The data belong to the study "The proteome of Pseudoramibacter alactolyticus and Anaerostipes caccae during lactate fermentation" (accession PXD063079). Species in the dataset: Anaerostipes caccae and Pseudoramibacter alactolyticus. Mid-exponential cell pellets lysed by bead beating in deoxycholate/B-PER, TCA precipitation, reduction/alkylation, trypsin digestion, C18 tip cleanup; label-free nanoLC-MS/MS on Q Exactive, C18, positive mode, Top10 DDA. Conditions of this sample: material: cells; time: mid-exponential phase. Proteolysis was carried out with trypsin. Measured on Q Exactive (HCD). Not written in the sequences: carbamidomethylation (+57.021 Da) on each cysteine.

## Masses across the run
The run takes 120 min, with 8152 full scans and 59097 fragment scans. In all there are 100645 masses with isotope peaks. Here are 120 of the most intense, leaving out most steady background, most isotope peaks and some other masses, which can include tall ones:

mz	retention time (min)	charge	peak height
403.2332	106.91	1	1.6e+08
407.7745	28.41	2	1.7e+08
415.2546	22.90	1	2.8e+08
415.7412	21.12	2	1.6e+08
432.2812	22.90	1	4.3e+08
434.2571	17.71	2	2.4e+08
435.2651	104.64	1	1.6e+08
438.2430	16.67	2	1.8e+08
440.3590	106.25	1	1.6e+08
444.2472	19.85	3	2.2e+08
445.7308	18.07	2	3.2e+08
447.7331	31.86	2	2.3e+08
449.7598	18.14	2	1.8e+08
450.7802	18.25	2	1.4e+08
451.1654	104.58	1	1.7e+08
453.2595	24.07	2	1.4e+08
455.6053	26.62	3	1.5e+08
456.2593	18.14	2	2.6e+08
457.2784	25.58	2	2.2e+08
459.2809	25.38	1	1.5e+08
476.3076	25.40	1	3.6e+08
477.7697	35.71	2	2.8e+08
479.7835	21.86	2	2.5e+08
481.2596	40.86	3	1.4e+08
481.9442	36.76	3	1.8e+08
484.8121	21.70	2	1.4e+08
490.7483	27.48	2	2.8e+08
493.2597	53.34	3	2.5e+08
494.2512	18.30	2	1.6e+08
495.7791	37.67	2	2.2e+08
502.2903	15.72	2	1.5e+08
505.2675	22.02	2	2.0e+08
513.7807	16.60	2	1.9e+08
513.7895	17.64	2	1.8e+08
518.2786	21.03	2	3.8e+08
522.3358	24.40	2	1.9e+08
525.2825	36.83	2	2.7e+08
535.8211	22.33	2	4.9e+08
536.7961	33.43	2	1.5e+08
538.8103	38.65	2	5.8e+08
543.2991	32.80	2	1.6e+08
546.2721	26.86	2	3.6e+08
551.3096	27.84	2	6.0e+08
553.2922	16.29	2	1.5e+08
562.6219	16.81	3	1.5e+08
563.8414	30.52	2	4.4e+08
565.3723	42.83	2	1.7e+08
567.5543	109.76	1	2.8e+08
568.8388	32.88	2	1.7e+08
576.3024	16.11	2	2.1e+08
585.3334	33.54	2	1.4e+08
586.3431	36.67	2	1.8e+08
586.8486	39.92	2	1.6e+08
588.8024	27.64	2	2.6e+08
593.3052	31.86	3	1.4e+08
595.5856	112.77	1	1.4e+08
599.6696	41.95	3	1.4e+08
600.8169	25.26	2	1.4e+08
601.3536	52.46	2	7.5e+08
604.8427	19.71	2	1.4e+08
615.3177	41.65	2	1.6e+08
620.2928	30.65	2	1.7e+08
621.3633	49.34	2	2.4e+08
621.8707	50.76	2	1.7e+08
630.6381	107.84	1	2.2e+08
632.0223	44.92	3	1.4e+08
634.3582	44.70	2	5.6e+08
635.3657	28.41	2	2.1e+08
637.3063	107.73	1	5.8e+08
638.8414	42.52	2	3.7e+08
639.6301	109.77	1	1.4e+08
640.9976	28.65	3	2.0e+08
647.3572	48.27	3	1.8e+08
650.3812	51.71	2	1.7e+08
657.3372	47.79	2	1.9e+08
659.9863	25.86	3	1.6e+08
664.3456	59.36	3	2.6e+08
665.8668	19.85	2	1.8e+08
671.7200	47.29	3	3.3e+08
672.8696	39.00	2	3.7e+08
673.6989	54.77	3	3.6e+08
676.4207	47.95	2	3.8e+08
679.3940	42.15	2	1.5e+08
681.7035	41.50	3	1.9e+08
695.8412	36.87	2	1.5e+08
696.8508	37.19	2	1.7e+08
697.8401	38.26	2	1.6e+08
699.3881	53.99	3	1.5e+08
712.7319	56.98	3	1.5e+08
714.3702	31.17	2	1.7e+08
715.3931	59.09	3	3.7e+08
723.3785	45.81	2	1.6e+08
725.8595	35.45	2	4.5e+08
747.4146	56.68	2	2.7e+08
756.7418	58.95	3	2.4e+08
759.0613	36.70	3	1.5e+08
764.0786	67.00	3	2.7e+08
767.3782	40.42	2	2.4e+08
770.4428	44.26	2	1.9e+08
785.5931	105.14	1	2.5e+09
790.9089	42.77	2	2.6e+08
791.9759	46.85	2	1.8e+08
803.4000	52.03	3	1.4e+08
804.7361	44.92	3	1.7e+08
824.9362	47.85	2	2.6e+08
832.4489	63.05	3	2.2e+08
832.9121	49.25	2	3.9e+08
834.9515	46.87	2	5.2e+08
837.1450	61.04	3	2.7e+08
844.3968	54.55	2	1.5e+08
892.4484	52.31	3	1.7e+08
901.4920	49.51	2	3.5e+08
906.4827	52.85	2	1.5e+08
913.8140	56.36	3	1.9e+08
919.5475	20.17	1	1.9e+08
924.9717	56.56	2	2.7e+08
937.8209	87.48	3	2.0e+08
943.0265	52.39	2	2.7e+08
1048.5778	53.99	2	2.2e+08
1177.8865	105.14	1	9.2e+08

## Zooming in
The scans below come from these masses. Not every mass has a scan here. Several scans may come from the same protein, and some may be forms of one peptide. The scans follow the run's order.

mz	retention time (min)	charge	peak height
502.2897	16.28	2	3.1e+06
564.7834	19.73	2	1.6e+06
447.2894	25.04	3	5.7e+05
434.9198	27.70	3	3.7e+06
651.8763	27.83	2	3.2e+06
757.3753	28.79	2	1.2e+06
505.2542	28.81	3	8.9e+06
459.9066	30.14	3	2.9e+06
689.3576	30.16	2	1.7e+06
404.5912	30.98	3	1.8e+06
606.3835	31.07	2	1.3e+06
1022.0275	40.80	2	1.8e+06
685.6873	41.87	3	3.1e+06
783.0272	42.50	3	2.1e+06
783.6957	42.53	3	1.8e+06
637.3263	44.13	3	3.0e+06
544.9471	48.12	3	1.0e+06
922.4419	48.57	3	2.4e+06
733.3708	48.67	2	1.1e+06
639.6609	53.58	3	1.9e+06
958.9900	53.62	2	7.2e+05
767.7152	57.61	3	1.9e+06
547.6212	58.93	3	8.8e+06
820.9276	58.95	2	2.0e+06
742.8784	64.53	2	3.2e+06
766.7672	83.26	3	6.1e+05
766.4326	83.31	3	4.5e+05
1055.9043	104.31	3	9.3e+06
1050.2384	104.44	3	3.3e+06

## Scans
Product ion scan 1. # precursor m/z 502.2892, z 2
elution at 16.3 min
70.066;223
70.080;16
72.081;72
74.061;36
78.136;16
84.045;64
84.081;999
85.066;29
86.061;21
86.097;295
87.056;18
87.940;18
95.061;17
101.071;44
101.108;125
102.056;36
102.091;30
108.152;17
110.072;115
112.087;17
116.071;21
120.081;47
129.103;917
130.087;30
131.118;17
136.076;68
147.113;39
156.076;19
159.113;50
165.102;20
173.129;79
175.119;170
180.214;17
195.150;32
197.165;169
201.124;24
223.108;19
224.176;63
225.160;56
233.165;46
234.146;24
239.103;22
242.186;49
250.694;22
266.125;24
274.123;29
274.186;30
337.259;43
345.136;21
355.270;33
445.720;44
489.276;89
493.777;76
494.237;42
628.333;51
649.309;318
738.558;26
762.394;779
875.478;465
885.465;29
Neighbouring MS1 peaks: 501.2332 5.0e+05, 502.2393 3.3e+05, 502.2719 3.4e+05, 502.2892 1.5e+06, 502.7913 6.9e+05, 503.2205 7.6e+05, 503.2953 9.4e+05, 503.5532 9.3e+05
Peak identities: {"175.119": "y(1)+", "274.186": "y(2)+", "489.276": "y(4)+", "649.309": "y(5)+", "762.394": "y(6)+", "875.478": "y(7)+", "242.186": "b(2)+", "355.270": "b(3)+", "224.176": "b(2)-H2O+", "225.160": "b(2)-NH3+", "337.259": "b(3)-H2O+", "101.108": "a(1)+", "493.777": "precursor-NH3++", "274.123": "int LC", "72.081": "imm(V)", "84.045": "imm(Q-NH3)", "84.081": "imm(K-NH3)", "86.097": "imm(L/I)", "101.071": "imm(Q)", "112.087": "imm(R-NH3)"}
Candidate sequences:
* KLLCSQVR (prob. 99%)
From: Methionine--tRNA ligase (metG, B0MFJ8, Anaerostipes caccae)

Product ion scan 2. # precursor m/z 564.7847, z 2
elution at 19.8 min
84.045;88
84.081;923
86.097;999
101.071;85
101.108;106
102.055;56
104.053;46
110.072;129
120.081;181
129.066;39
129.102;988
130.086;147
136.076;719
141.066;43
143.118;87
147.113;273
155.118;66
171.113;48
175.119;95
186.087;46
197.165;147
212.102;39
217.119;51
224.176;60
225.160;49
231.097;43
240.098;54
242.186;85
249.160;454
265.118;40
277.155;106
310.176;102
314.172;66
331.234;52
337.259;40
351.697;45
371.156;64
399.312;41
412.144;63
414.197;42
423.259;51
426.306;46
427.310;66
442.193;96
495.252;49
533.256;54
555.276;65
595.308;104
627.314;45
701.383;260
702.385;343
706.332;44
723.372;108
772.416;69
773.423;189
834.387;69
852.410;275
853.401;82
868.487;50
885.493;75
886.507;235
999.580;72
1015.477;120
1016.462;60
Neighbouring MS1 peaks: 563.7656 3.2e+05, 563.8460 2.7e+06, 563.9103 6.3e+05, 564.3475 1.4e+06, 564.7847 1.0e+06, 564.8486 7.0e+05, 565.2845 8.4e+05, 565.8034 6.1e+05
Peak identities: {"147.113": "y(1)+", "310.176": "y(2)+", "423.259": "y(3)+", "595.308": "y(5)+", "723.372": "y(6)+", "852.410": "y(7)+", "1015.477": "y(8)+", "277.155": "b(2)+", "129.102": "y(1)-H2O+", "130.086": "y(1)-NH3+", "249.160": "a(2)+", "414.197": "int QGDI", "84.045": "imm(E-H2O)", "84.081": "imm(K-NH3)", "86.097": "imm(L/I)", "101.071": "imm(Q)", "101.108": "imm(K)", "102.055": "imm(E)", "136.076": "imm(Y)"}
Candidate sequences:
* LYEQGDIYK (prob. 99%)
From: Methionine--tRNA ligase (metG, B0MFJ8, Anaerostipes caccae)
Looks chimeric with: KLLAPGTDAIK, charge 2, m/z 563.85; its peaks: b(2)+ 242.186, y(3)+ 331.234, b(4)+ 426.306, y(7)+ 701.383, y(8)+ 772.416

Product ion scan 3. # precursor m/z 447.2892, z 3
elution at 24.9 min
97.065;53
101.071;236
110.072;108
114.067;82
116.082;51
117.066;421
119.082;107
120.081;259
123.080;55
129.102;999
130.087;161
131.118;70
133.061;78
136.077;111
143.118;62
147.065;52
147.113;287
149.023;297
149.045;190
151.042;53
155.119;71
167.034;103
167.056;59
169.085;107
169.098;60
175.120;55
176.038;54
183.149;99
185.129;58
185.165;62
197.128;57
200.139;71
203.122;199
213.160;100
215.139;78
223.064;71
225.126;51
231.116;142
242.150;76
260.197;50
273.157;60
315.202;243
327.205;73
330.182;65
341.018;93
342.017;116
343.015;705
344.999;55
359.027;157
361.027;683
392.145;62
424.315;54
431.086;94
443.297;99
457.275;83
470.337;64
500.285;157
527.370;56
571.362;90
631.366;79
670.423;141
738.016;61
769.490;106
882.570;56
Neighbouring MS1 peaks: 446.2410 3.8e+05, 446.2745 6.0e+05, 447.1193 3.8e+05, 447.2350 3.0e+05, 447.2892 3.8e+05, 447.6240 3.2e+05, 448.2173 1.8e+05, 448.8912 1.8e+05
Peak identities: {"147.113": "y(1)+", "315.202": "y(3)+", "443.297": "y(4)+", "769.490": "y(7)+", "882.570": "y(8)+", "571.362": "b(5)+", "670.423": "b(6)+", "129.102": "y(1)-H2O+", "130.087": "y(1)-NH3+", "200.139": "y(2)-H2O+", "327.205": "b(6)-NH3++"}
Candidate sequences:
* KVMVLVNLKPAK (prob. 90%)
From: Methionine--tRNA ligase (metG, B0MFJ8, Anaerostipes caccae)

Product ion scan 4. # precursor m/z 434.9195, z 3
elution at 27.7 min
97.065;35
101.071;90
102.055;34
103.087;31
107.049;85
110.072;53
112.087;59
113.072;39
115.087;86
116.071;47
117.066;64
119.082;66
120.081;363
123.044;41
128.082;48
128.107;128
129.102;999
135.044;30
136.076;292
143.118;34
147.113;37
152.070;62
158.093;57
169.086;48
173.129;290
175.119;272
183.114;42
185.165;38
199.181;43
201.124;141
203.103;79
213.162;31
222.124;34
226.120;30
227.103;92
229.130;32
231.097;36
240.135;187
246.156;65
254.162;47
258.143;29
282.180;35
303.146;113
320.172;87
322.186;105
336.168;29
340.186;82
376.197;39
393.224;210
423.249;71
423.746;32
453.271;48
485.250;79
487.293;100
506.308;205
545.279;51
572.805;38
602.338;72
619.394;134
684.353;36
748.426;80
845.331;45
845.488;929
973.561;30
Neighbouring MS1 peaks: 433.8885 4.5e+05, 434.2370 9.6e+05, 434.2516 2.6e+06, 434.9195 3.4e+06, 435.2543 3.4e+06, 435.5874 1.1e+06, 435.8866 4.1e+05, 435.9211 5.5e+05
Peak identities: {"175.119": "y(1)+", "246.156": "y(2)+", "393.224": "y(3)+", "506.308": "y(4)+", "619.394": "y(5)+", "748.426": "y(6)+", "845.488": "y(7)+", "423.249": "y(7)++", "487.293": "y(8)++", "602.338": "y(10)++", "201.124": "b(2)+", "684.353": "b(6)+", "158.093": "y(1)-NH3+", "229.130": "y(2)-NH3+", "376.197": "y(3)-NH3+", "183.114": "b(2)-H2O+", "173.129": "a(2)+", "203.103": "int TE-CO", "227.103": "int PE", "231.097": "int TE", "240.135": "int EK-H2O", "258.143": "int EK", "340.186": "int PEI", "453.271": "int PEIL", "102.055": "imm(E)", "112.087": "imm(R-NH3)", "120.081": "imm(F)"}
Candidate sequences:
* VTEKPEILFAR (prob. 99%)
From: Methionine--tRNA ligase (metG, B0MFJ8, Anaerostipes caccae)

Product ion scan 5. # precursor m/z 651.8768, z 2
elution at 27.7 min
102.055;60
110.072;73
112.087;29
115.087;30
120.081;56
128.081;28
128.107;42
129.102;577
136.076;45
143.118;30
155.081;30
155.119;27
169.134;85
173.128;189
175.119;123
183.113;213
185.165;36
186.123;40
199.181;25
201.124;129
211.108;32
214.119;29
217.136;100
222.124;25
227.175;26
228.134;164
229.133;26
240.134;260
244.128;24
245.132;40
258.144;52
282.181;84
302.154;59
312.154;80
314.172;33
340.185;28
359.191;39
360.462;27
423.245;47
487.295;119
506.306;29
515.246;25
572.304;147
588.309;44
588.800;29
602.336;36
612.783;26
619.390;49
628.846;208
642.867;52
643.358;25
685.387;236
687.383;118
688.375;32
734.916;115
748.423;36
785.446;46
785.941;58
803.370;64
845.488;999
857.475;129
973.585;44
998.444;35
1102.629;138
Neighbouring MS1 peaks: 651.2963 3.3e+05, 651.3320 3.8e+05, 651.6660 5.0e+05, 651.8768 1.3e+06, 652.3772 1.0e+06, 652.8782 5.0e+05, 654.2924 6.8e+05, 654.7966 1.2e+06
The same neutral mass as scan 4, in a different charge state and at about the same time. The peaks in common include scan 4's y(1)+, y(4)+, y(5)+, y(6)+, y(7)+, y(7)++, y(8)++ and y(10)++.
Peak identities: {"175.119": "y(1)+", "506.306": "y(4)+", "619.390": "y(5)+", "748.423": "y(6)+", "845.488": "y(7)+", "423.245": "y(7)++", "973.585": "y(8)+", "487.295": "y(8)++", "1102.629": "y(9)+", "602.336": "y(10)++", "201.124": "b(2)+", "229.133": "y(2)-NH3+", "183.113": "b(2)-H2O+", "312.154": "b(3)-H2O+", "173.128": "a(2)+", "642.867": "precursor-H2O++", "643.358": "precursor-NH3++", "199.181": "int IL-CO", "227.175": "int IL", "240.134": "int EK-H2O", "258.144": "int EK", "340.185": "int PEI", "359.191": "int TEK", "102.055": "imm(E)", "112.087": "imm(R-NH3)", "120.081": "imm(F)"}
Candidate sequences:
* VTEKPEILFAR (prob. 99%)
From: Methionine--tRNA ligase (metG, B0MFJ8, Anaerostipes caccae)

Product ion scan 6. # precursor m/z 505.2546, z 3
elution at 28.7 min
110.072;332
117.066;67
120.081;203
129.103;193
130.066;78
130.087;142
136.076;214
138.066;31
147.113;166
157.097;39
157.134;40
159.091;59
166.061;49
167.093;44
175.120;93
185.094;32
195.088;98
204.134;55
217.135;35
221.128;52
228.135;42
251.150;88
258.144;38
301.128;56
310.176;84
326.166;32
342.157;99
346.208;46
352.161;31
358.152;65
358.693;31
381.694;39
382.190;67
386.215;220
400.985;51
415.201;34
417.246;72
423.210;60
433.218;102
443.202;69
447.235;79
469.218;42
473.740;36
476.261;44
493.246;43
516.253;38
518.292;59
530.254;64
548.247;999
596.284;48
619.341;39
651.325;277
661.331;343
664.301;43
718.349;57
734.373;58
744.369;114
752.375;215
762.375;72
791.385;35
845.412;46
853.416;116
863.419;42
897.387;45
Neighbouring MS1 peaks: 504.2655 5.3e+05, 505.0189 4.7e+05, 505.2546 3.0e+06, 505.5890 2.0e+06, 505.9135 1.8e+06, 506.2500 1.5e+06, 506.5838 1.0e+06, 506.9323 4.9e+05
Peak identities: {"147.113": "y(1)+", "310.176": "y(2)+", "447.235": "y(3)+", "651.325": "y(5)+", "326.166": "y(5)++", "752.375": "y(6)+", "853.416": "y(7)+", "433.218": "b(3)+", "548.247": "b(4)+", "661.331": "b(5)+", "762.375": "b(6)+", "381.694": "b(6)++", "863.419": "b(7)+", "129.103": "y(1)-H2O+", "130.087": "y(1)-NH3+", "744.369": "b(6)-H2O+", "845.412": "b(7)-H2O+", "423.210": "b(7)-H2O++", "167.093": "int GH-CO", "195.088": "int GH", "301.128": "int HY", "342.157": "int FGH", "358.152": "int GHY", "443.202": "int TFGH", "110.072": "imm(H)", "120.081": "imm(F)", "136.076": "imm(Y)"}
Candidate sequences:
* RFEDLTTFGHYK (prob. 99%)
From: Methionine--tRNA ligase (metG, B0MFJ8, Anaerostipes caccae)
Looks chimeric with: MLHVDWDTTAAQK, charge 3, m/z 505.91; its peaks: y(3)+ 346.208, b(3)+ 382.190, y(4)+ 417.246, y(5)+ 518.292, b(5)+ 596.284, y(6)+ 619.341, b(7)+ 897.387

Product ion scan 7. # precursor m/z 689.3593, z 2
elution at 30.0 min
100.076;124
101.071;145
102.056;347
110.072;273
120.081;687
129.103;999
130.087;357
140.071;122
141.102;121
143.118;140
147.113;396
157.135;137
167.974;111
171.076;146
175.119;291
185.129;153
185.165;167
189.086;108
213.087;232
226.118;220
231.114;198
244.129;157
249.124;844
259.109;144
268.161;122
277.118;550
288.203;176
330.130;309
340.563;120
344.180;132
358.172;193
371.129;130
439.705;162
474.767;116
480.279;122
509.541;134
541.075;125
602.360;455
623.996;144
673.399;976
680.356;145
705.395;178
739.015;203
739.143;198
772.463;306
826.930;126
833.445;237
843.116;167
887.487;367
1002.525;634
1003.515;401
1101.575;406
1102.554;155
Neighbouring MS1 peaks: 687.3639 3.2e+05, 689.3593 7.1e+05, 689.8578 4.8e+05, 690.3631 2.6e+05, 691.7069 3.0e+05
Peak identities: {"175.119": "y(1)+", "602.360": "y(5)+", "673.399": "y(6)+", "772.463": "y(7)+", "887.487": "y(8)+", "1002.525": "y(9)+", "1101.575": "y(10)+", "277.118": "b(2)+", "259.109": "b(2)-H2O+", "358.172": "b(3)-H2O+", "102.056": "a(1)+", "249.124": "a(2)+", "680.356": "precursor-H2O++", "330.130": "int VDD", "120.081": "imm(F)"}
Candidate sequences:
* EFVDDVAGEIKR (prob. 99%)
From: Methionine--tRNA ligase (metG, B0MFJ8, Anaerostipes caccae)

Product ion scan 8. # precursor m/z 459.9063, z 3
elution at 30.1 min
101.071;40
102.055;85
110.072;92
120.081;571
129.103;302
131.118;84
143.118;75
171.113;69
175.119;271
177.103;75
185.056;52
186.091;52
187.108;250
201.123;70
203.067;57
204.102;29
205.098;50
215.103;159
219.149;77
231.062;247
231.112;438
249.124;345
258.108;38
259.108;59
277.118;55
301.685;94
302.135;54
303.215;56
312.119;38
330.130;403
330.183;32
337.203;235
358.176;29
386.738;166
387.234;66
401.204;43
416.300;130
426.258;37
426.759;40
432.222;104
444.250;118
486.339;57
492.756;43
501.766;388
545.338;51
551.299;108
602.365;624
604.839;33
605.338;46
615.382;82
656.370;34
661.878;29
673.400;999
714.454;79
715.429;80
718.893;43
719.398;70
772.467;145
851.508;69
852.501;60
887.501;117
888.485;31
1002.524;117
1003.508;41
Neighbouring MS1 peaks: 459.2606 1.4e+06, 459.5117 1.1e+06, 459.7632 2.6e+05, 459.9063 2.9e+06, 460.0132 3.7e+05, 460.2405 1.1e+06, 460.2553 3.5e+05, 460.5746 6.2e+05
The same neutral mass as scan 7, in a different charge state and at about the same time. The peaks in common include scan 7's b(2)+, y(1)+, y(5)+, y(6)+, y(7)+, y(8)+ and y(9)+.
Peak identities: {"175.119": "y(1)+", "303.215": "y(2)+", "416.300": "y(3)+", "545.338": "y(4)+", "602.365": "y(5)+", "301.685": "y(5)++", "673.400": "y(6)+", "337.203": "y(6)++", "772.467": "y(7)+", "386.738": "y(7)++", "887.501": "y(8)+", "444.250": "y(8)++", "1002.524": "y(9)+", "501.766": "y(9)++", "551.299": "y(10)++", "277.118": "b(2)+", "656.370": "y(6)-NH3+", "492.756": "y(9)-H2O++", "259.108": "b(2)-H2O+", "358.176": "b(3)-H2O+", "102.055": "a(1)+", "249.124": "a(2)+", "143.118": "int VA-CO", "171.113": "int VA", "187.108": "int VD-CO", "203.067": "int DD-CO", "215.103": "int VD", "231.062": "int DD", "258.108": "int AGE", "330.130": "int VDD", "120.081": "imm(F)"}
Candidate sequences:
* EFVDDVAGEIKR (prob. 99%)
From: Methionine--tRNA ligase (metG, B0MFJ8, Anaerostipes caccae)

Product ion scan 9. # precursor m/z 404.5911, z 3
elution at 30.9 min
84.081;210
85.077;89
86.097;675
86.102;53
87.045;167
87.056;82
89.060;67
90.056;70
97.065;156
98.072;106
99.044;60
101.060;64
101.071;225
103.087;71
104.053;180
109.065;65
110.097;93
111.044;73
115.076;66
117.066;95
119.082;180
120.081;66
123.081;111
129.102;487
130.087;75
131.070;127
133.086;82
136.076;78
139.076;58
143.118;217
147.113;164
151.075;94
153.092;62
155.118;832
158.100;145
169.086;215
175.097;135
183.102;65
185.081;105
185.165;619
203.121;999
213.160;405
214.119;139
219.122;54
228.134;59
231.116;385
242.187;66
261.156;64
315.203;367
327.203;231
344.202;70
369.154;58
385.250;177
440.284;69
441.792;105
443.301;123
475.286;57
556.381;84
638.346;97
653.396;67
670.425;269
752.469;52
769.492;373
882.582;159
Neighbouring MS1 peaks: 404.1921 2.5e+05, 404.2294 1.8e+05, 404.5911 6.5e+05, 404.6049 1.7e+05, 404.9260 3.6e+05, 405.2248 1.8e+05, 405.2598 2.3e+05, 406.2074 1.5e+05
Compared with scan 3, the neutral mass is about 128.09 Da lighter. The peaks in common include scan 3's y(1)+, y(3)+, y(4)+, y(7)+ and y(8)+.
Peak identities: {"147.113": "y(1)+", "315.203": "y(3)+", "443.301": "y(4)+", "556.381": "y(5)+", "670.425": "y(6)+", "769.492": "y(7)+", "385.250": "y(7)++", "882.582": "y(8)+", "441.792": "y(8)++", "231.116": "b(2)+", "129.102": "y(1)-H2O+", "130.087": "y(1)-NH3+", "653.396": "y(6)-NH3+", "327.203": "y(6)-NH3++", "752.469": "y(7)-NH3+", "440.284": "b(8)-H2O++", "203.121": "a(2)+", "185.165": "int VL-CO", "213.160": "int VL", "214.119": "int VN", "228.134": "int NL", "242.187": "int LK", "344.202": "int MVL", "84.081": "imm(K-NH3)", "86.097": "imm(L/I)", "87.056": "imm(N)", "104.053": "imm(M)"}
Candidate sequences:
* VMVLVNLKPAK (prob. 99%)
From: Methionine--tRNA ligase (metG, B0MFJ8, Anaerostipes caccae)

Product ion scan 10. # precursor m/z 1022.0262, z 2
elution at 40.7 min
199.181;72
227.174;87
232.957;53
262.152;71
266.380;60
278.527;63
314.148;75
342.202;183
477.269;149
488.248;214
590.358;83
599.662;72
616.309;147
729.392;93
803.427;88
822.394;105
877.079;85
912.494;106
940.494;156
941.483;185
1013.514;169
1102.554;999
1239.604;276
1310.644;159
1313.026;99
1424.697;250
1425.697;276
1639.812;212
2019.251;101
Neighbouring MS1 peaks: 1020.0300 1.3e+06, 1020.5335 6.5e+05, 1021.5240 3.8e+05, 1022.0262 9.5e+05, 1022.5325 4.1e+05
Peak identities: {"262.152": "y(2)+", "488.248": "y(4)+", "616.309": "y(5)+", "729.392": "y(6)+", "1102.554": "y(9)+", "1239.604": "y(10)+", "1310.644": "y(11)+", "1424.697": "y(12)+", "227.174": "b(2)+", "342.202": "b(3)+", "803.427": "b(7)+", "940.494": "b(8)+", "199.181": "a(2)+", "912.494": "a(8)+", "1425.697": "y(12)+ isotope"}
Candidate sequences:
* LIDYINAHPEFIQPESR selected as M+1 (prob. 99%)
From: Methionine--tRNA ligase (metG, B0MFJ8, Anaerostipes caccae)

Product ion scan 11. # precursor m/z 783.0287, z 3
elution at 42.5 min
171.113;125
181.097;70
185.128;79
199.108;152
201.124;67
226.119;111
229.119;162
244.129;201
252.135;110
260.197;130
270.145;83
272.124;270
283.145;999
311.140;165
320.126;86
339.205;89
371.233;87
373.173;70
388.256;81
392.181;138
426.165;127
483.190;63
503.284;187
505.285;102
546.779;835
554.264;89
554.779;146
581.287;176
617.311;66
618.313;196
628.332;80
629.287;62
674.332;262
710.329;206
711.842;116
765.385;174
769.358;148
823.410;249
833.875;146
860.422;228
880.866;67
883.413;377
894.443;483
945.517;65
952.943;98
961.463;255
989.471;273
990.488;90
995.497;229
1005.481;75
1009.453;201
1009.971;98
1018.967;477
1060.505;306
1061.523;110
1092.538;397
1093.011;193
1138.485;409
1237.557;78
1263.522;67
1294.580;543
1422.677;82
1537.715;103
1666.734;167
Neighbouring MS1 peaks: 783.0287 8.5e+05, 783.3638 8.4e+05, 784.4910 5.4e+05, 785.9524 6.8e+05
Peak identities: {"260.197": "y(2)+", "388.256": "y(3)+", "503.284": "y(4)+", "618.313": "y(5)+", "765.385": "y(6)+", "1009.453": "y(8)+", "1138.485": "y(9)+", "1237.557": "y(10)+", "1294.580": "y(11)+", "1422.677": "y(12)+", "711.842": "y(12)++", "1537.715": "y(13)+", "769.358": "y(13)++", "1666.734": "y(14)+", "833.875": "y(14)++", "883.413": "y(15)++", "961.463": "y(17)++", "1018.967": "y(18)++", "311.140": "b(2)+", "426.165": "b(3)+", "483.190": "b(4)+", "371.233": "y(3)-NH3+", "952.943": "y(17)-NH3++", "1009.971": "y(18)-H2O++", "283.145": "a(2)+", "201.124": "int VE-CO", "229.119": "int VE", "244.129": "int DK", "272.124": "int DGV", "320.126": "int FDG", "373.173": "int EDK"}
Candidate sequences:
* YFDGVVEDKGVEDEFDDQLK (prob. 99%)
From: Methionine--tRNA ligase (metG, B0MFJ8, Anaerostipes caccae)

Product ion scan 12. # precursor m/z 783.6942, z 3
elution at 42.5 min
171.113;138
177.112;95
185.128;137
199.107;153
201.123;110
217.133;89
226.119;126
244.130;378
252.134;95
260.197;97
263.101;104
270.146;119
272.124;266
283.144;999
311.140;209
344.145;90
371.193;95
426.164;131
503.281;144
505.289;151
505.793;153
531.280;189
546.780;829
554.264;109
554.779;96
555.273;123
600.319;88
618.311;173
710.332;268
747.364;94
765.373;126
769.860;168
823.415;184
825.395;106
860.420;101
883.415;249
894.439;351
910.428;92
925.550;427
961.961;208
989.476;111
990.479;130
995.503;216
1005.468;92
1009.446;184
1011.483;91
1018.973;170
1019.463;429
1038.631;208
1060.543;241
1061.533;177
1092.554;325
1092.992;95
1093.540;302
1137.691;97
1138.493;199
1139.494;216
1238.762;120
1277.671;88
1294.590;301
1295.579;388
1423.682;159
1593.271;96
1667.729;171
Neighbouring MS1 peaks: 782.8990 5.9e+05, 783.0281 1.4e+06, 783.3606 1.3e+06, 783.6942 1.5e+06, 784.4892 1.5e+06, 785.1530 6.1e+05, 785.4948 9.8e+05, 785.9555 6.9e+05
Peak identities: {"260.197": "y(2)+", "503.281": "y(4)+", "618.311": "y(5)+", "765.373": "y(6)+", "1009.446": "y(8)+", "1138.493": "y(9)+", "1294.590": "y(11)+", "883.415": "y(15)++", "1018.973": "y(18)++", "311.140": "b(2)+", "426.164": "b(3)+", "747.364": "y(6)-H2O+", "283.144": "a(2)+", "272.124": "int DGV", "344.145": "int VED", "371.193": "int DGVV", "1139.494": "y(9)+ isotope"}
Candidate sequences:
* YFDGVVEDKGVEDEFDDQLK selected as M+2 (prob. 99%)
From: Methionine--tRNA ligase (metG, B0MFJ8, Anaerostipes caccae)

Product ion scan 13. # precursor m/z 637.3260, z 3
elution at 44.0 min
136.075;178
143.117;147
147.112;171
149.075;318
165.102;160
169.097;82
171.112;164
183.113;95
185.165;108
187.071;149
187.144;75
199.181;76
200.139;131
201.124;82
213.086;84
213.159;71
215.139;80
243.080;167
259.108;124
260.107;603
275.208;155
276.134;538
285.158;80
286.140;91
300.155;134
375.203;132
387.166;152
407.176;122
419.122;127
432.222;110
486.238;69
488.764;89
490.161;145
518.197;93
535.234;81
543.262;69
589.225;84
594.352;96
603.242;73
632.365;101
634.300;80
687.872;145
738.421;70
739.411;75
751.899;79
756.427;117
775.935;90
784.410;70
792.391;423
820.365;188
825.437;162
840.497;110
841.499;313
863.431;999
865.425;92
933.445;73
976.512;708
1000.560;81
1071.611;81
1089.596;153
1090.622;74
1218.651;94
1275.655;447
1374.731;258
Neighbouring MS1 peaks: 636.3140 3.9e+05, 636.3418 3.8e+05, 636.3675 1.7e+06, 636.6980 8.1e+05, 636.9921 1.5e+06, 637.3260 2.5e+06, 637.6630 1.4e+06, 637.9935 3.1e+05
Peak identities: {"147.112": "y(1)+", "275.208": "y(2)+", "632.365": "y(5)+", "792.391": "y(6)+", "863.431": "y(7)+", "432.222": "y(7)++", "976.512": "y(8)+", "488.764": "y(8)++", "1089.596": "y(9)+", "1218.651": "y(10)+", "1275.655": "y(11)+", "1374.731": "y(12)+", "687.872": "y(12)++", "751.899": "y(13)++", "825.437": "y(14)++", "260.107": "b(2)+", "407.176": "b(3)+", "535.234": "b(4)+", "634.300": "b(5)+", "820.365": "b(7)+", "933.445": "b(8)+", "243.080": "b(2)-NH3+", "187.071": "int GE", "276.134": "int QF", "285.158": "int QVG", "286.140": "int VGE", "300.155": "int GEI", "375.203": "int FQV", "419.122": "int CEE", "490.161": "int ACEE"}
Candidate sequences:
* MQFQVGEIIACEEVKK selected as M+1 (prob. 99%)
From: Methionine--tRNA ligase (metG, B0MFJ8, Anaerostipes caccae)

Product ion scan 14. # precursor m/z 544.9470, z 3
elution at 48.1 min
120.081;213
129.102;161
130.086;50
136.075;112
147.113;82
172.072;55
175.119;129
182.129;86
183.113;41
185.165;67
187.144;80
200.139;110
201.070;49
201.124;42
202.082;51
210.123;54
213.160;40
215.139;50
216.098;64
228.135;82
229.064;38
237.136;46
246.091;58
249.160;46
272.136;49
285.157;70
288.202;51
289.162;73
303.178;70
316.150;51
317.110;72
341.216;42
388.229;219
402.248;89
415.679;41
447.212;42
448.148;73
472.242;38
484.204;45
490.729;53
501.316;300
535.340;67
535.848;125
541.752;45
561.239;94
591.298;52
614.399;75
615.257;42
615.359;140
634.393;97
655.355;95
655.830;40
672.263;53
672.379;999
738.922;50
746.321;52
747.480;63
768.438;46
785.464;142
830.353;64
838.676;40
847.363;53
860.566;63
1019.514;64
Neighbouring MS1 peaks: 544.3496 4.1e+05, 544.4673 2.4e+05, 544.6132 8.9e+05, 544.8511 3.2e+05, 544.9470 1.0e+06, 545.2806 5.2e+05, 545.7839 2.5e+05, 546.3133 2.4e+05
Peak identities: {"175.119": "y(1)+", "289.162": "y(2)+", "388.229": "y(3)+", "501.316": "y(4)+", "615.359": "y(5)+", "672.379": "y(6)+", "785.464": "y(7)+", "246.091": "b(2)+", "448.148": "b(4)+", "561.239": "b(5)+", "746.321": "b(7)+", "847.363": "b(8)+", "272.136": "y(2)-NH3+", "655.355": "y(6)-NH3+", "768.438": "y(7)-NH3+", "229.064": "b(2)-NH3+", "172.072": "int GN", "185.165": "int LV-CO", "187.144": "int TL-CO", "200.139": "int NL-CO", "202.082": "int NS", "213.160": "int LV", "215.139": "int TL", "216.098": "int NT", "228.135": "int NL", "285.157": "int LGN", "316.150": "int SDL", "317.110": "int NSD"}
Candidate sequences:
* MNSDLANTLGNLVNR selected as M+1 (prob. 99%)
From: Methionine--tRNA ligase (metG, B0MFJ8, Anaerostipes caccae)

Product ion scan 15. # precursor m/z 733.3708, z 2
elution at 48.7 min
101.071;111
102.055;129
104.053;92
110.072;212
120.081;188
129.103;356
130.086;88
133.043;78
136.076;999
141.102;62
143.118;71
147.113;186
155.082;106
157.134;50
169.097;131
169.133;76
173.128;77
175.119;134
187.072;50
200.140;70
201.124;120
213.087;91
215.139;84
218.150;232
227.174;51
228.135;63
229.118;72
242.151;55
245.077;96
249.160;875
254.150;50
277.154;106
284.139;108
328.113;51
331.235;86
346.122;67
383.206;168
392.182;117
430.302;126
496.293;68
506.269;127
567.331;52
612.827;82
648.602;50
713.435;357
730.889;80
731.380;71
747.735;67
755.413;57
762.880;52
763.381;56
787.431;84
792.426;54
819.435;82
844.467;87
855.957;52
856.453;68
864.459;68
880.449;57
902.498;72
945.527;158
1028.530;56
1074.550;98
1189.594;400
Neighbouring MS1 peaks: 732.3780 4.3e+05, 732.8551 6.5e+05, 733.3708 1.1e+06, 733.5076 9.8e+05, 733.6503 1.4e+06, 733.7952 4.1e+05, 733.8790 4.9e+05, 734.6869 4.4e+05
Peak identities: {"147.113": "y(1)+", "218.150": "y(2)+", "331.235": "y(3)+", "430.302": "y(4)+", "713.435": "y(6)+", "844.467": "y(7)+", "945.527": "y(8)+", "1189.594": "y(10)+", "277.154": "b(2)+", "392.182": "b(3)+", "129.103": "y(1)-H2O+", "130.086": "y(1)-NH3+", "200.140": "y(2)-H2O+", "201.124": "y(2)-NH3+", "249.160": "a(2)+", "229.118": "int ID", "245.077": "int DE", "284.139": "int PW", "328.113": "int DET-H2O", "346.122": "int DET", "383.206": "int PWV", "496.293": "int PWVL", "567.331": "int PWVLA", "102.055": "imm(E)", "104.053": "imm(M)", "136.076": "imm(Y)"}
Candidate sequences:
* YIDETMPWVLAK (prob. 90%)
From: Methionine--tRNA ligase (metG, B0MFJ8, Anaerostipes caccae)

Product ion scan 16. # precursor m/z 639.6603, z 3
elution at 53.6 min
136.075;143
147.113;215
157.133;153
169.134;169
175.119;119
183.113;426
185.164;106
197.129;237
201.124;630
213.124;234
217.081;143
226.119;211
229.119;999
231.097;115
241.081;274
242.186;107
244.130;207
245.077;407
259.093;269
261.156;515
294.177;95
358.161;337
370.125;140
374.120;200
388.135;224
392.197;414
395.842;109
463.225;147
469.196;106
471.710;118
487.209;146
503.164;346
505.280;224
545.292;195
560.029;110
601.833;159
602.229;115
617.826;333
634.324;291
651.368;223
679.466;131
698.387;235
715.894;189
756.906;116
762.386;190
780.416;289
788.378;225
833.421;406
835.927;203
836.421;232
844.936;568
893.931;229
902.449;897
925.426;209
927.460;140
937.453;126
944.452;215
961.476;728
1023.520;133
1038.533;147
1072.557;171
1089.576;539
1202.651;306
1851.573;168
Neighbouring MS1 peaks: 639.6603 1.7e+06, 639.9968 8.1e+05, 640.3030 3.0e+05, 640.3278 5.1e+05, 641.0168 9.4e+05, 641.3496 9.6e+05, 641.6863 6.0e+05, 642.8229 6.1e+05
Peak identities: {"147.113": "y(1)+", "261.156": "y(2)+", "392.197": "y(3)+", "505.280": "y(4)+", "634.324": "y(5)+", "762.386": "y(6)+", "833.421": "y(7)+", "961.476": "y(8)+", "1089.576": "y(9)+", "545.292": "y(9)++", "1202.651": "y(10)+", "601.833": "y(10)++", "651.368": "y(11)++", "715.894": "y(12)++", "780.416": "y(13)++", "844.936": "y(14)++", "902.449": "y(15)++", "229.119": "b(2)+", "358.161": "b(3)+", "487.209": "b(4)+", "244.130": "y(2)-NH3+", "944.452": "y(8)-NH3+", "1072.557": "y(9)-NH3+", "835.927": "y(14)-H2O++", "836.421": "y(14)-NH3++", "893.931": "y(15)-NH3++", "469.196": "b(4)-H2O+", "201.124": "a(2)+", "217.081": "int DE-CO", "231.097": "int EE-CO", "241.081": "int EE-H2O", "242.186": "int LK", "245.077": "int DE", "259.093": "int EE", "370.125": "int EEE-H2O", "374.120": "int DEE", "388.135": "int EEE", "503.164": "int DEEE"}
Candidate sequences:
* LDEEEVLKQAQELMNK (prob. 99%)
From: Methionine--tRNA ligase (metG, B0MFJ8, Anaerostipes caccae)

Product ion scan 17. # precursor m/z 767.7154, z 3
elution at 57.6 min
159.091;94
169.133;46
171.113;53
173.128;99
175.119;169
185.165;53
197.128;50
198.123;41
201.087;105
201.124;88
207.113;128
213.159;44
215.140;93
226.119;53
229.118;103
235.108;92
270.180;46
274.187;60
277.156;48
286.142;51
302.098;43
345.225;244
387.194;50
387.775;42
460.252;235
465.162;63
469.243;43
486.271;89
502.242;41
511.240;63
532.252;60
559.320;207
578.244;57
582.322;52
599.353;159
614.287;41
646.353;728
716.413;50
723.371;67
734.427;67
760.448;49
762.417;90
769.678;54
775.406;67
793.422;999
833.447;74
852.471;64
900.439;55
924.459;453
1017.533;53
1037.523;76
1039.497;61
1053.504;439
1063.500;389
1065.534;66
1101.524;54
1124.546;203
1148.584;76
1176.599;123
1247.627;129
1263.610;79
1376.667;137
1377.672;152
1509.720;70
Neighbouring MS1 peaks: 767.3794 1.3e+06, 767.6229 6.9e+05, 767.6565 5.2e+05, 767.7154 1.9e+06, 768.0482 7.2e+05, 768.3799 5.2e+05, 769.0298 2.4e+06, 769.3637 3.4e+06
Peak identities: {"175.119": "y(1)+", "274.187": "y(2)+", "345.225": "y(3)+", "460.252": "y(4)+", "559.320": "y(5)+", "646.353": "y(6)+", "793.422": "y(7)+", "924.459": "y(8)+", "1053.504": "y(9)+", "1124.546": "y(10)+", "387.194": "b(4)+", "486.271": "b(5)+", "599.353": "b(6)+", "762.417": "b(7)+", "833.447": "b(8)+", "1063.500": "b(10)+", "532.252": "b(10)++", "1176.599": "b(11)+", "1247.627": "b(12)+", "1376.667": "b(13)+", "775.406": "y(7)-H2O+", "198.123": "b(2)-H2O+", "469.243": "b(5)-NH3+", "582.322": "b(6)-NH3+", "171.113": "int AV", "185.165": "int VL-CO", "201.087": "int AE", "201.124": "int DL-CO", "207.113": "int YA-CO", "213.159": "int VL", "229.118": "int DL", "235.108": "int YA", "277.156": "int LY", "286.142": "int VDA", "302.098": "int ADD", "465.162": "int YADD", "1377.672": "b(13)+ isotope"}
Candidate sequences:
* SKGNVLYADDLAEMFSVDAVR selected as M+1 (prob. 99%)
From: Methionine--tRNA ligase (metG, B0MFJ8, Anaerostipes caccae)

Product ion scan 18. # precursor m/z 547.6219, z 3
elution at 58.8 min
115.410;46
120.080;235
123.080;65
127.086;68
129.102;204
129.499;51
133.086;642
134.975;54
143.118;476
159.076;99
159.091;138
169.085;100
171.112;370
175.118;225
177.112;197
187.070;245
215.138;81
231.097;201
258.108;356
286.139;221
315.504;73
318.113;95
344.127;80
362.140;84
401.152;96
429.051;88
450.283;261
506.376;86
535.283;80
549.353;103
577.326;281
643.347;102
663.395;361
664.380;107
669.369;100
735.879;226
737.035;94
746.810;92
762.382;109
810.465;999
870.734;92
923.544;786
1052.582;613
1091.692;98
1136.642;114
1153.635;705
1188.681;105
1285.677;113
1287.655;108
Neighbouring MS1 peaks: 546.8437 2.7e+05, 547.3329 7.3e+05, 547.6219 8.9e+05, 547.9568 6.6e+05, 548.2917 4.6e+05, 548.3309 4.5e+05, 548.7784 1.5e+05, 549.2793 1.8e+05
Peak identities: {"175.118": "y(1)+", "450.283": "y(3)+", "549.353": "y(4)+", "663.395": "y(5)+", "810.465": "y(6)+", "923.544": "y(7)+", "1052.582": "y(8)+", "1153.635": "y(9)+", "577.326": "y(9)++", "735.879": "y(12)++", "171.112": "b(2)+", "286.139": "b(3)+", "762.382": "y(13)-H2O++", "143.118": "a(2)+", "159.076": "int AD-CO", "187.070": "int AD", "231.097": "int TE", "258.108": "int ADA", "318.113": "int DAM", "344.127": "int MTE-H2O", "362.140": "int MTE", "120.080": "imm(F)"}
Candidate sequences:
* VADAMTEIFNVFKR (prob. 99%)
From: Methionine--tRNA ligase (metG, B0MFJ8, Anaerostipes caccae)

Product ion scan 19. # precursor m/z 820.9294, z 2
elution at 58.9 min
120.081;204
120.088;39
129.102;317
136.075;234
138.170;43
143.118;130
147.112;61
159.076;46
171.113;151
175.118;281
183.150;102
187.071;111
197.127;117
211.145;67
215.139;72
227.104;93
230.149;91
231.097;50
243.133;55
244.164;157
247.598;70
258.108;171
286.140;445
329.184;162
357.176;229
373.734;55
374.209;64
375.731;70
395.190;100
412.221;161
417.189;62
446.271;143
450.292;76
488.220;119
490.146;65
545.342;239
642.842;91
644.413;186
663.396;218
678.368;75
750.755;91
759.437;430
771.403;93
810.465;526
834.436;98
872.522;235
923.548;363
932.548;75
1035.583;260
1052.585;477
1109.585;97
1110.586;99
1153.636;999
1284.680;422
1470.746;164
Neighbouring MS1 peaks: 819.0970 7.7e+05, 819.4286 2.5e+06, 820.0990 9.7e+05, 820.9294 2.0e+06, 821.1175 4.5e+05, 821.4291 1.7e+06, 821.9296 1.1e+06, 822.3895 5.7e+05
Same neutral mass as scan 18, at another charge and at about the same time. The peaks in common include that scan's b(2)+, b(3)+, y(1)+, y(5)+, y(6)+, y(7)+, y(8)+ and y(9)+.
Peak identities: {"175.118": "y(1)+", "663.396": "y(5)+", "810.465": "y(6)+", "923.548": "y(7)+", "1052.585": "y(8)+", "1153.636": "y(9)+", "1284.680": "y(10)+", "642.842": "y(10)++", "678.368": "y(11)++", "1470.746": "y(12)+", "771.403": "y(13)++", "171.113": "b(2)+", "286.140": "b(3)+", "357.176": "b(4)+", "488.220": "b(5)+", "143.118": "a(2)+", "329.184": "a(4)+", "159.076": "int AD-CO", "187.071": "int AD", "215.139": "int EI-CO", "231.097": "int TE", "243.133": "int EI", "258.108": "int ADA", "120.081": "imm(F)"}
Candidate sequences:
* VADAMTEIFNVFKR (prob. 99%)
From: Methionine--tRNA ligase (metG, B0MFJ8, Anaerostipes caccae)

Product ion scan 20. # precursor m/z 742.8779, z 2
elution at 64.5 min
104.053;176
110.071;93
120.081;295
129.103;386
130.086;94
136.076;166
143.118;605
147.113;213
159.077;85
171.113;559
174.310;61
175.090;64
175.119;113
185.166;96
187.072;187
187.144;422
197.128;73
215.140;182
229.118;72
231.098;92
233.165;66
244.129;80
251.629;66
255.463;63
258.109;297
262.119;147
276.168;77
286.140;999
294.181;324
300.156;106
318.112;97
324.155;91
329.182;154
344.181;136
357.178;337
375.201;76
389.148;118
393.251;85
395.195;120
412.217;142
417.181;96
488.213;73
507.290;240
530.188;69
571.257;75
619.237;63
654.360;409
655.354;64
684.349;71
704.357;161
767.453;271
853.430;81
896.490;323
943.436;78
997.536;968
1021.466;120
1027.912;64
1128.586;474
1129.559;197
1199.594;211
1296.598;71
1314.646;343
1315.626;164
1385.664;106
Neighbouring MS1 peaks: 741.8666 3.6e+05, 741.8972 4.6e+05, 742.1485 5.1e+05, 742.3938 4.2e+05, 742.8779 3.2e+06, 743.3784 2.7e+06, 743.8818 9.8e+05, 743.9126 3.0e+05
Against scan 18, the neutral mass is about 156.10 Da lighter. Shared peaks include scan 18's b(2)+ and b(3)+. Shifted by that mass: that scan's y(3)+ to 294.181 (y(2)+ here), y(4)+ to 393.251 (y(3)+ here), y(5)+ to 507.290 (y(4)+ here), y(6)+ to 654.360 (y(5)+ here), y(7)+ to 767.453 (y(6)+ here).
Peak identities: {"147.113": "y(1)+", "294.181": "y(2)+", "393.251": "y(3)+", "507.290": "y(4)+", "654.360": "y(5)+", "767.453": "y(6)+", "896.490": "y(7)+", "997.536": "y(8)+", "1128.586": "y(9)+", "1314.646": "y(11)+", "1385.664": "y(12)+", "171.113": "b(2)+", "286.140": "b(3)+", "357.178": "b(4)+", "488.213": "b(5)+", "129.103": "y(1)-H2O+", "130.086": "y(1)-NH3+", "276.168": "y(2)-H2O+", "684.349": "y(12)-H2O++", "571.257": "b(6)-H2O+", "143.118": "a(2)+", "329.182": "a(4)+", "159.077": "int AD-CO", "187.072": "int AD", "231.098": "int TE", "258.109": "int ADA", "262.119": "int FN", "318.112": "int DAM", "344.181": "int TEI", "375.201": "int IFN", "389.148": "int ADAM", "104.053": "imm(M)", "120.081": "imm(F)"}
Candidate sequences:
* VADAMTEIFNVFK (prob. 99%)
From: Methionine--tRNA ligase (metG, B0MFJ8, Anaerostipes caccae)

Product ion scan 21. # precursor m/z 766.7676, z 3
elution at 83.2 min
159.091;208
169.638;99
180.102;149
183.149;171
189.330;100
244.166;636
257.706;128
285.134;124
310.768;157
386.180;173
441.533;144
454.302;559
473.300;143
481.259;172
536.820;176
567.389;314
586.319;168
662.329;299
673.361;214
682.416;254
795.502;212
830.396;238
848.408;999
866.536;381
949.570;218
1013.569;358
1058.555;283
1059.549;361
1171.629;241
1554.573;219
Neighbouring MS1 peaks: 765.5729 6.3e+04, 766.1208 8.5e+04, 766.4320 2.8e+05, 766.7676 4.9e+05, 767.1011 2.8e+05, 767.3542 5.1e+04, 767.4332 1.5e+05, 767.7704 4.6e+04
Peak identities: {"244.166": "y(2)+", "454.302": "y(4)+", "567.389": "y(5)+", "682.416": "y(6)+", "795.502": "y(7)+", "866.536": "y(8)+", "1013.569": "y(9)+", "285.134": "b(2)+", "386.180": "b(3)+", "662.329": "b(5)+", "848.408": "b(6)+", "1058.555": "b(8)+", "1171.629": "b(9)+", "586.319": "b(9)++", "949.570": "y(9)-CH4SO+", "481.259": "b(4)-H2O+", "830.396": "b(6)-H2O+", "159.091": "imm(W)", "1059.549": "b(8)+ isotope"}
Candidate sequences:
* FHTIYWPIILM(+15.99)ALDLPLPK selected as M+1 (prob. 99%)
From: Methionine--tRNA ligase (metG, B0MFJ8, Anaerostipes caccae)

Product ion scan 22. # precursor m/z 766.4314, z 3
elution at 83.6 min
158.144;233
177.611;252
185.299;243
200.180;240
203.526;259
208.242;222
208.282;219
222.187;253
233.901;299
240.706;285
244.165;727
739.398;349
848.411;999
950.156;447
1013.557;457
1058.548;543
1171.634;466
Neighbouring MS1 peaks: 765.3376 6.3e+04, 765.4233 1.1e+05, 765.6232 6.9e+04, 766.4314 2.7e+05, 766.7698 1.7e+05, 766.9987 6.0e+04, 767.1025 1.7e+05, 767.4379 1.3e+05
Peak identities: {"244.165": "y(2)+", "848.411": "b(6)+", "1058.548": "b(8)+", "1171.634": "b(9)+"}
Candidate sequences:
* FHTIYWPIILM(+15.99)ALDLPLPK (prob. 90%)
From: Methionine--tRNA ligase (metG, B0MFJ8, Anaerostipes caccae)

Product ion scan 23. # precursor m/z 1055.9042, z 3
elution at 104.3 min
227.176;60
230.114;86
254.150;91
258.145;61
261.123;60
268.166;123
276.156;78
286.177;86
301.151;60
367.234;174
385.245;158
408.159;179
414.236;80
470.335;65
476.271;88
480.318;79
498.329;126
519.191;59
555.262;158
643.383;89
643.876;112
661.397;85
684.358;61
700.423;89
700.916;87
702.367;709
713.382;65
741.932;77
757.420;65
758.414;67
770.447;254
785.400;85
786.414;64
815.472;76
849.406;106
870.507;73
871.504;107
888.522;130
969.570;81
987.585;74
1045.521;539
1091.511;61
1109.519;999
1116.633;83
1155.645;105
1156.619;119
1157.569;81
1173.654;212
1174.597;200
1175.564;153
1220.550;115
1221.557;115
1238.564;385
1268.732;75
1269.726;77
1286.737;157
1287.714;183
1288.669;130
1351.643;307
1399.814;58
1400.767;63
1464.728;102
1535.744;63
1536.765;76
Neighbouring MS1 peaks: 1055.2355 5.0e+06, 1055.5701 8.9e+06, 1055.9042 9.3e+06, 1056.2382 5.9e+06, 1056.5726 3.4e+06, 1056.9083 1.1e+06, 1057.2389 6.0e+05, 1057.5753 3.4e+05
Peak identities: {"276.156": "y(2)+", "476.271": "y(4)+", "702.367": "y(6)+", "849.406": "y(7)+", "1109.519": "y(9)+", "555.262": "y(9)++", "1238.564": "y(10)+", "1351.643": "y(11)+", "1464.728": "y(12)+", "286.177": "b(3)+", "385.245": "b(4)+", "498.329": "b(5)+", "661.397": "b(6)+", "888.522": "b(8)+", "987.585": "b(9)+", "1116.633": "b(10)+", "1173.654": "b(11)+", "1286.737": "b(12)+", "1399.814": "b(13)+", "258.145": "y(2)-H2O+", "684.358": "y(6)-H2O+", "785.400": "y(7)-CH4SO+", "1045.521": "y(9)-CH4SO+", "1091.511": "y(9)-H2O+", "1220.550": "y(10)-H2O+", "268.166": "b(3)-H2O+", "367.234": "b(4)-H2O+", "480.318": "b(5)-H2O+", "643.383": "b(6)-H2O+", "757.420": "b(7)-H2O+", "758.414": "b(7)-NH3+", "870.507": "b(8)-H2O+", "969.570": "b(9)-H2O+", "1155.645": "b(11)-H2O+", "1156.619": "b(11)-NH3+", "1268.732": "b(12)-H2O+", "470.335": "a(5)+", "227.176": "int IL", "230.114": "int TGA", "261.123": "int PY", "301.151": "int TGAA", "408.159": "int PYM(+15.99)", "871.504": "b(8)-H2O+ isotope", "1221.557": "y(10)-H2O+ isotope", "1269.726": "b(12)-H2O+ isotope"}
Candidate sequences:
* LATVLYNLVEGILTGAALLEPYM(+15.99)PETVEK selected as M+2 (prob. 98%)
From: Methionine--tRNA ligase (metG, B0MFJ8, Anaerostipes caccae)

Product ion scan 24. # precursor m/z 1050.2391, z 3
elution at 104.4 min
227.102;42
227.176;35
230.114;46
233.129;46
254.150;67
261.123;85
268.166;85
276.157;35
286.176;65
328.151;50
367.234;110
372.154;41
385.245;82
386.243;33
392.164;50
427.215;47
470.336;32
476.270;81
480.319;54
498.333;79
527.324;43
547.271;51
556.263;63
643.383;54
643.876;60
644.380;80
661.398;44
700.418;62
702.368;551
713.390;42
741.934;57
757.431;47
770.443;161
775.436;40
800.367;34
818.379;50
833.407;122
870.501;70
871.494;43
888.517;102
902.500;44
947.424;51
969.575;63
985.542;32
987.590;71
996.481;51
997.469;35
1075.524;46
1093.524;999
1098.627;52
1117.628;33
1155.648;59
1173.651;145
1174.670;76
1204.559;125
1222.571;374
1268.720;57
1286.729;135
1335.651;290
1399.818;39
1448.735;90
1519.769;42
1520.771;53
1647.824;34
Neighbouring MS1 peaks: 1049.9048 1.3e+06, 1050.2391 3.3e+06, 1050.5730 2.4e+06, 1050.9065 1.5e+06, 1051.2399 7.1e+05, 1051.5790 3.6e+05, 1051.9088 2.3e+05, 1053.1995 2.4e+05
Peak identities: {"276.157": "y(2)+", "476.270": "y(4)+", "702.368": "y(6)+", "833.407": "y(7)+", "996.481": "y(8)+", "1093.524": "y(9)+", "547.271": "y(9)++", "1222.571": "y(10)+", "1335.651": "y(11)+", "1448.735": "y(12)+", "1519.769": "y(13)+", "1647.824": "y(15)+", "286.176": "b(3)+", "385.245": "b(4)+", "498.333": "b(5)+", "661.398": "b(6)+", "775.436": "b(7)+", "888.517": "b(8)+", "987.590": "b(9)+", "1173.651": "b(11)+", "1286.729": "b(12)+", "1399.818": "b(13)+", "1075.524": "y(9)-H2O+", "1204.559": "y(10)-H2O+", "268.166": "b(3)-H2O+", "367.234": "b(4)-H2O+", "480.319": "b(5)-H2O+", "643.383": "b(6)-H2O+", "757.431": "b(7)-H2O+", "870.501": "b(8)-H2O+", "871.494": "b(8)-NH3+", "969.575": "b(9)-H2O+", "1098.627": "b(10)-H2O+", "1155.648": "b(11)-H2O+", "1268.720": "b(12)-H2O+", "470.336": "a(5)+", "227.102": "int EP", "227.176": "int IL", "230.114": "int TGA", "233.129": "int PY-CO", "261.123": "int PY", "328.151": "int PET", "392.164": "int PYM", "556.263": "int PETVE", "644.380": "b(6)-H2O+ isotope", "1520.771": "y(13)+ isotope"}
Candidate sequences:
* LATVLYNLVEGILTGAALLEPYMPETVEK selected as M+1 (prob. 99%)
From: Methionine--tRNA ligase (metG, B0MFJ8, Anaerostipes caccae)

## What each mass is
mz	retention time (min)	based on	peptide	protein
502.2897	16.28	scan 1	KLLCSQVR	metG
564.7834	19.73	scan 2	LYEQGDIYK	metG
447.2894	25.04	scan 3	KVMVLVNLKPAK	metG
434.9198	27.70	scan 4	VTEKPEILFAR	metG
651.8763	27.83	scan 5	VTEKPEILFAR	metG
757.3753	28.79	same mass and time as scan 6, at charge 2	RFEDLTTFGHYK	metG
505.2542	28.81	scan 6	RFEDLTTFGHYK	metG
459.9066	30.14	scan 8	EFVDDVAGEIKR	metG
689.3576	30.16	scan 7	EFVDDVAGEIKR	metG
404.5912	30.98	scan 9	VMVLVNLKPAK	metG
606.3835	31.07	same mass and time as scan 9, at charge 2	VMVLVNLKPAK	metG
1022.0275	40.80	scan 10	LIDYINAHPEFIQPESR selected as M+1	metG
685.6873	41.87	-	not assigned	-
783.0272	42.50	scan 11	YFDGVVEDKGVEDEFDDQLK	metG
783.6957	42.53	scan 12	YFDGVVEDKGVEDEFDDQLK selected as M+2	metG
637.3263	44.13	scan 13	MQFQVGEIIACEEVKK selected as M+1	metG
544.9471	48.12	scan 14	MNSDLANTLGNLVNR selected as M+1	metG
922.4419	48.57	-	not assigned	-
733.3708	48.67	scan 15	YIDETMPWVLAK	metG
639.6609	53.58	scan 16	LDEEEVLKQAQELMNK	metG
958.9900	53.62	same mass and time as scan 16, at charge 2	LDEEEVLKQAQELMNK	metG
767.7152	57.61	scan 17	SKGNVLYADDLAEMFSVDAVR selected as M+1	metG
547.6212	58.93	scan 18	VADAMTEIFNVFKR	metG
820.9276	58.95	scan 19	VADAMTEIFNVFKR	metG
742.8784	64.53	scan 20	VADAMTEIFNVFK	metG
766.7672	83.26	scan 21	FHTIYWPIILM(+15.99)ALDLPLPK selected as M+1	metG
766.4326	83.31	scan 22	FHTIYWPIILM(+15.99)ALDLPLPK	metG
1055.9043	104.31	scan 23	LATVLYNLVEGILTGAALLEPYM(+15.99)PETVEK selected as M+2	metG
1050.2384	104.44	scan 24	LATVLYNLVEGILTGAALLEPYMPETVEK selected as M+1	metG

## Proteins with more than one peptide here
- Scans 1, 2, 3, 4, 5, 6, 7, 8, 9, 10, 11, 12, 13, 14, 15, 16, 17, 18, 19, 20, 21, 22, 23 and 24: 18 peptides of Methionine--tRNA ligase (metG, B0MFJ8, Anaerostipes caccae). These scans cover residues 70-81, 112-120, 171-187, 268-286, 304-324, 348-362, 370-389, 408-421, 425-436, 444-472, 483-494, 499-525, 551-566, 569-576 and 601-612 of its 648 residues.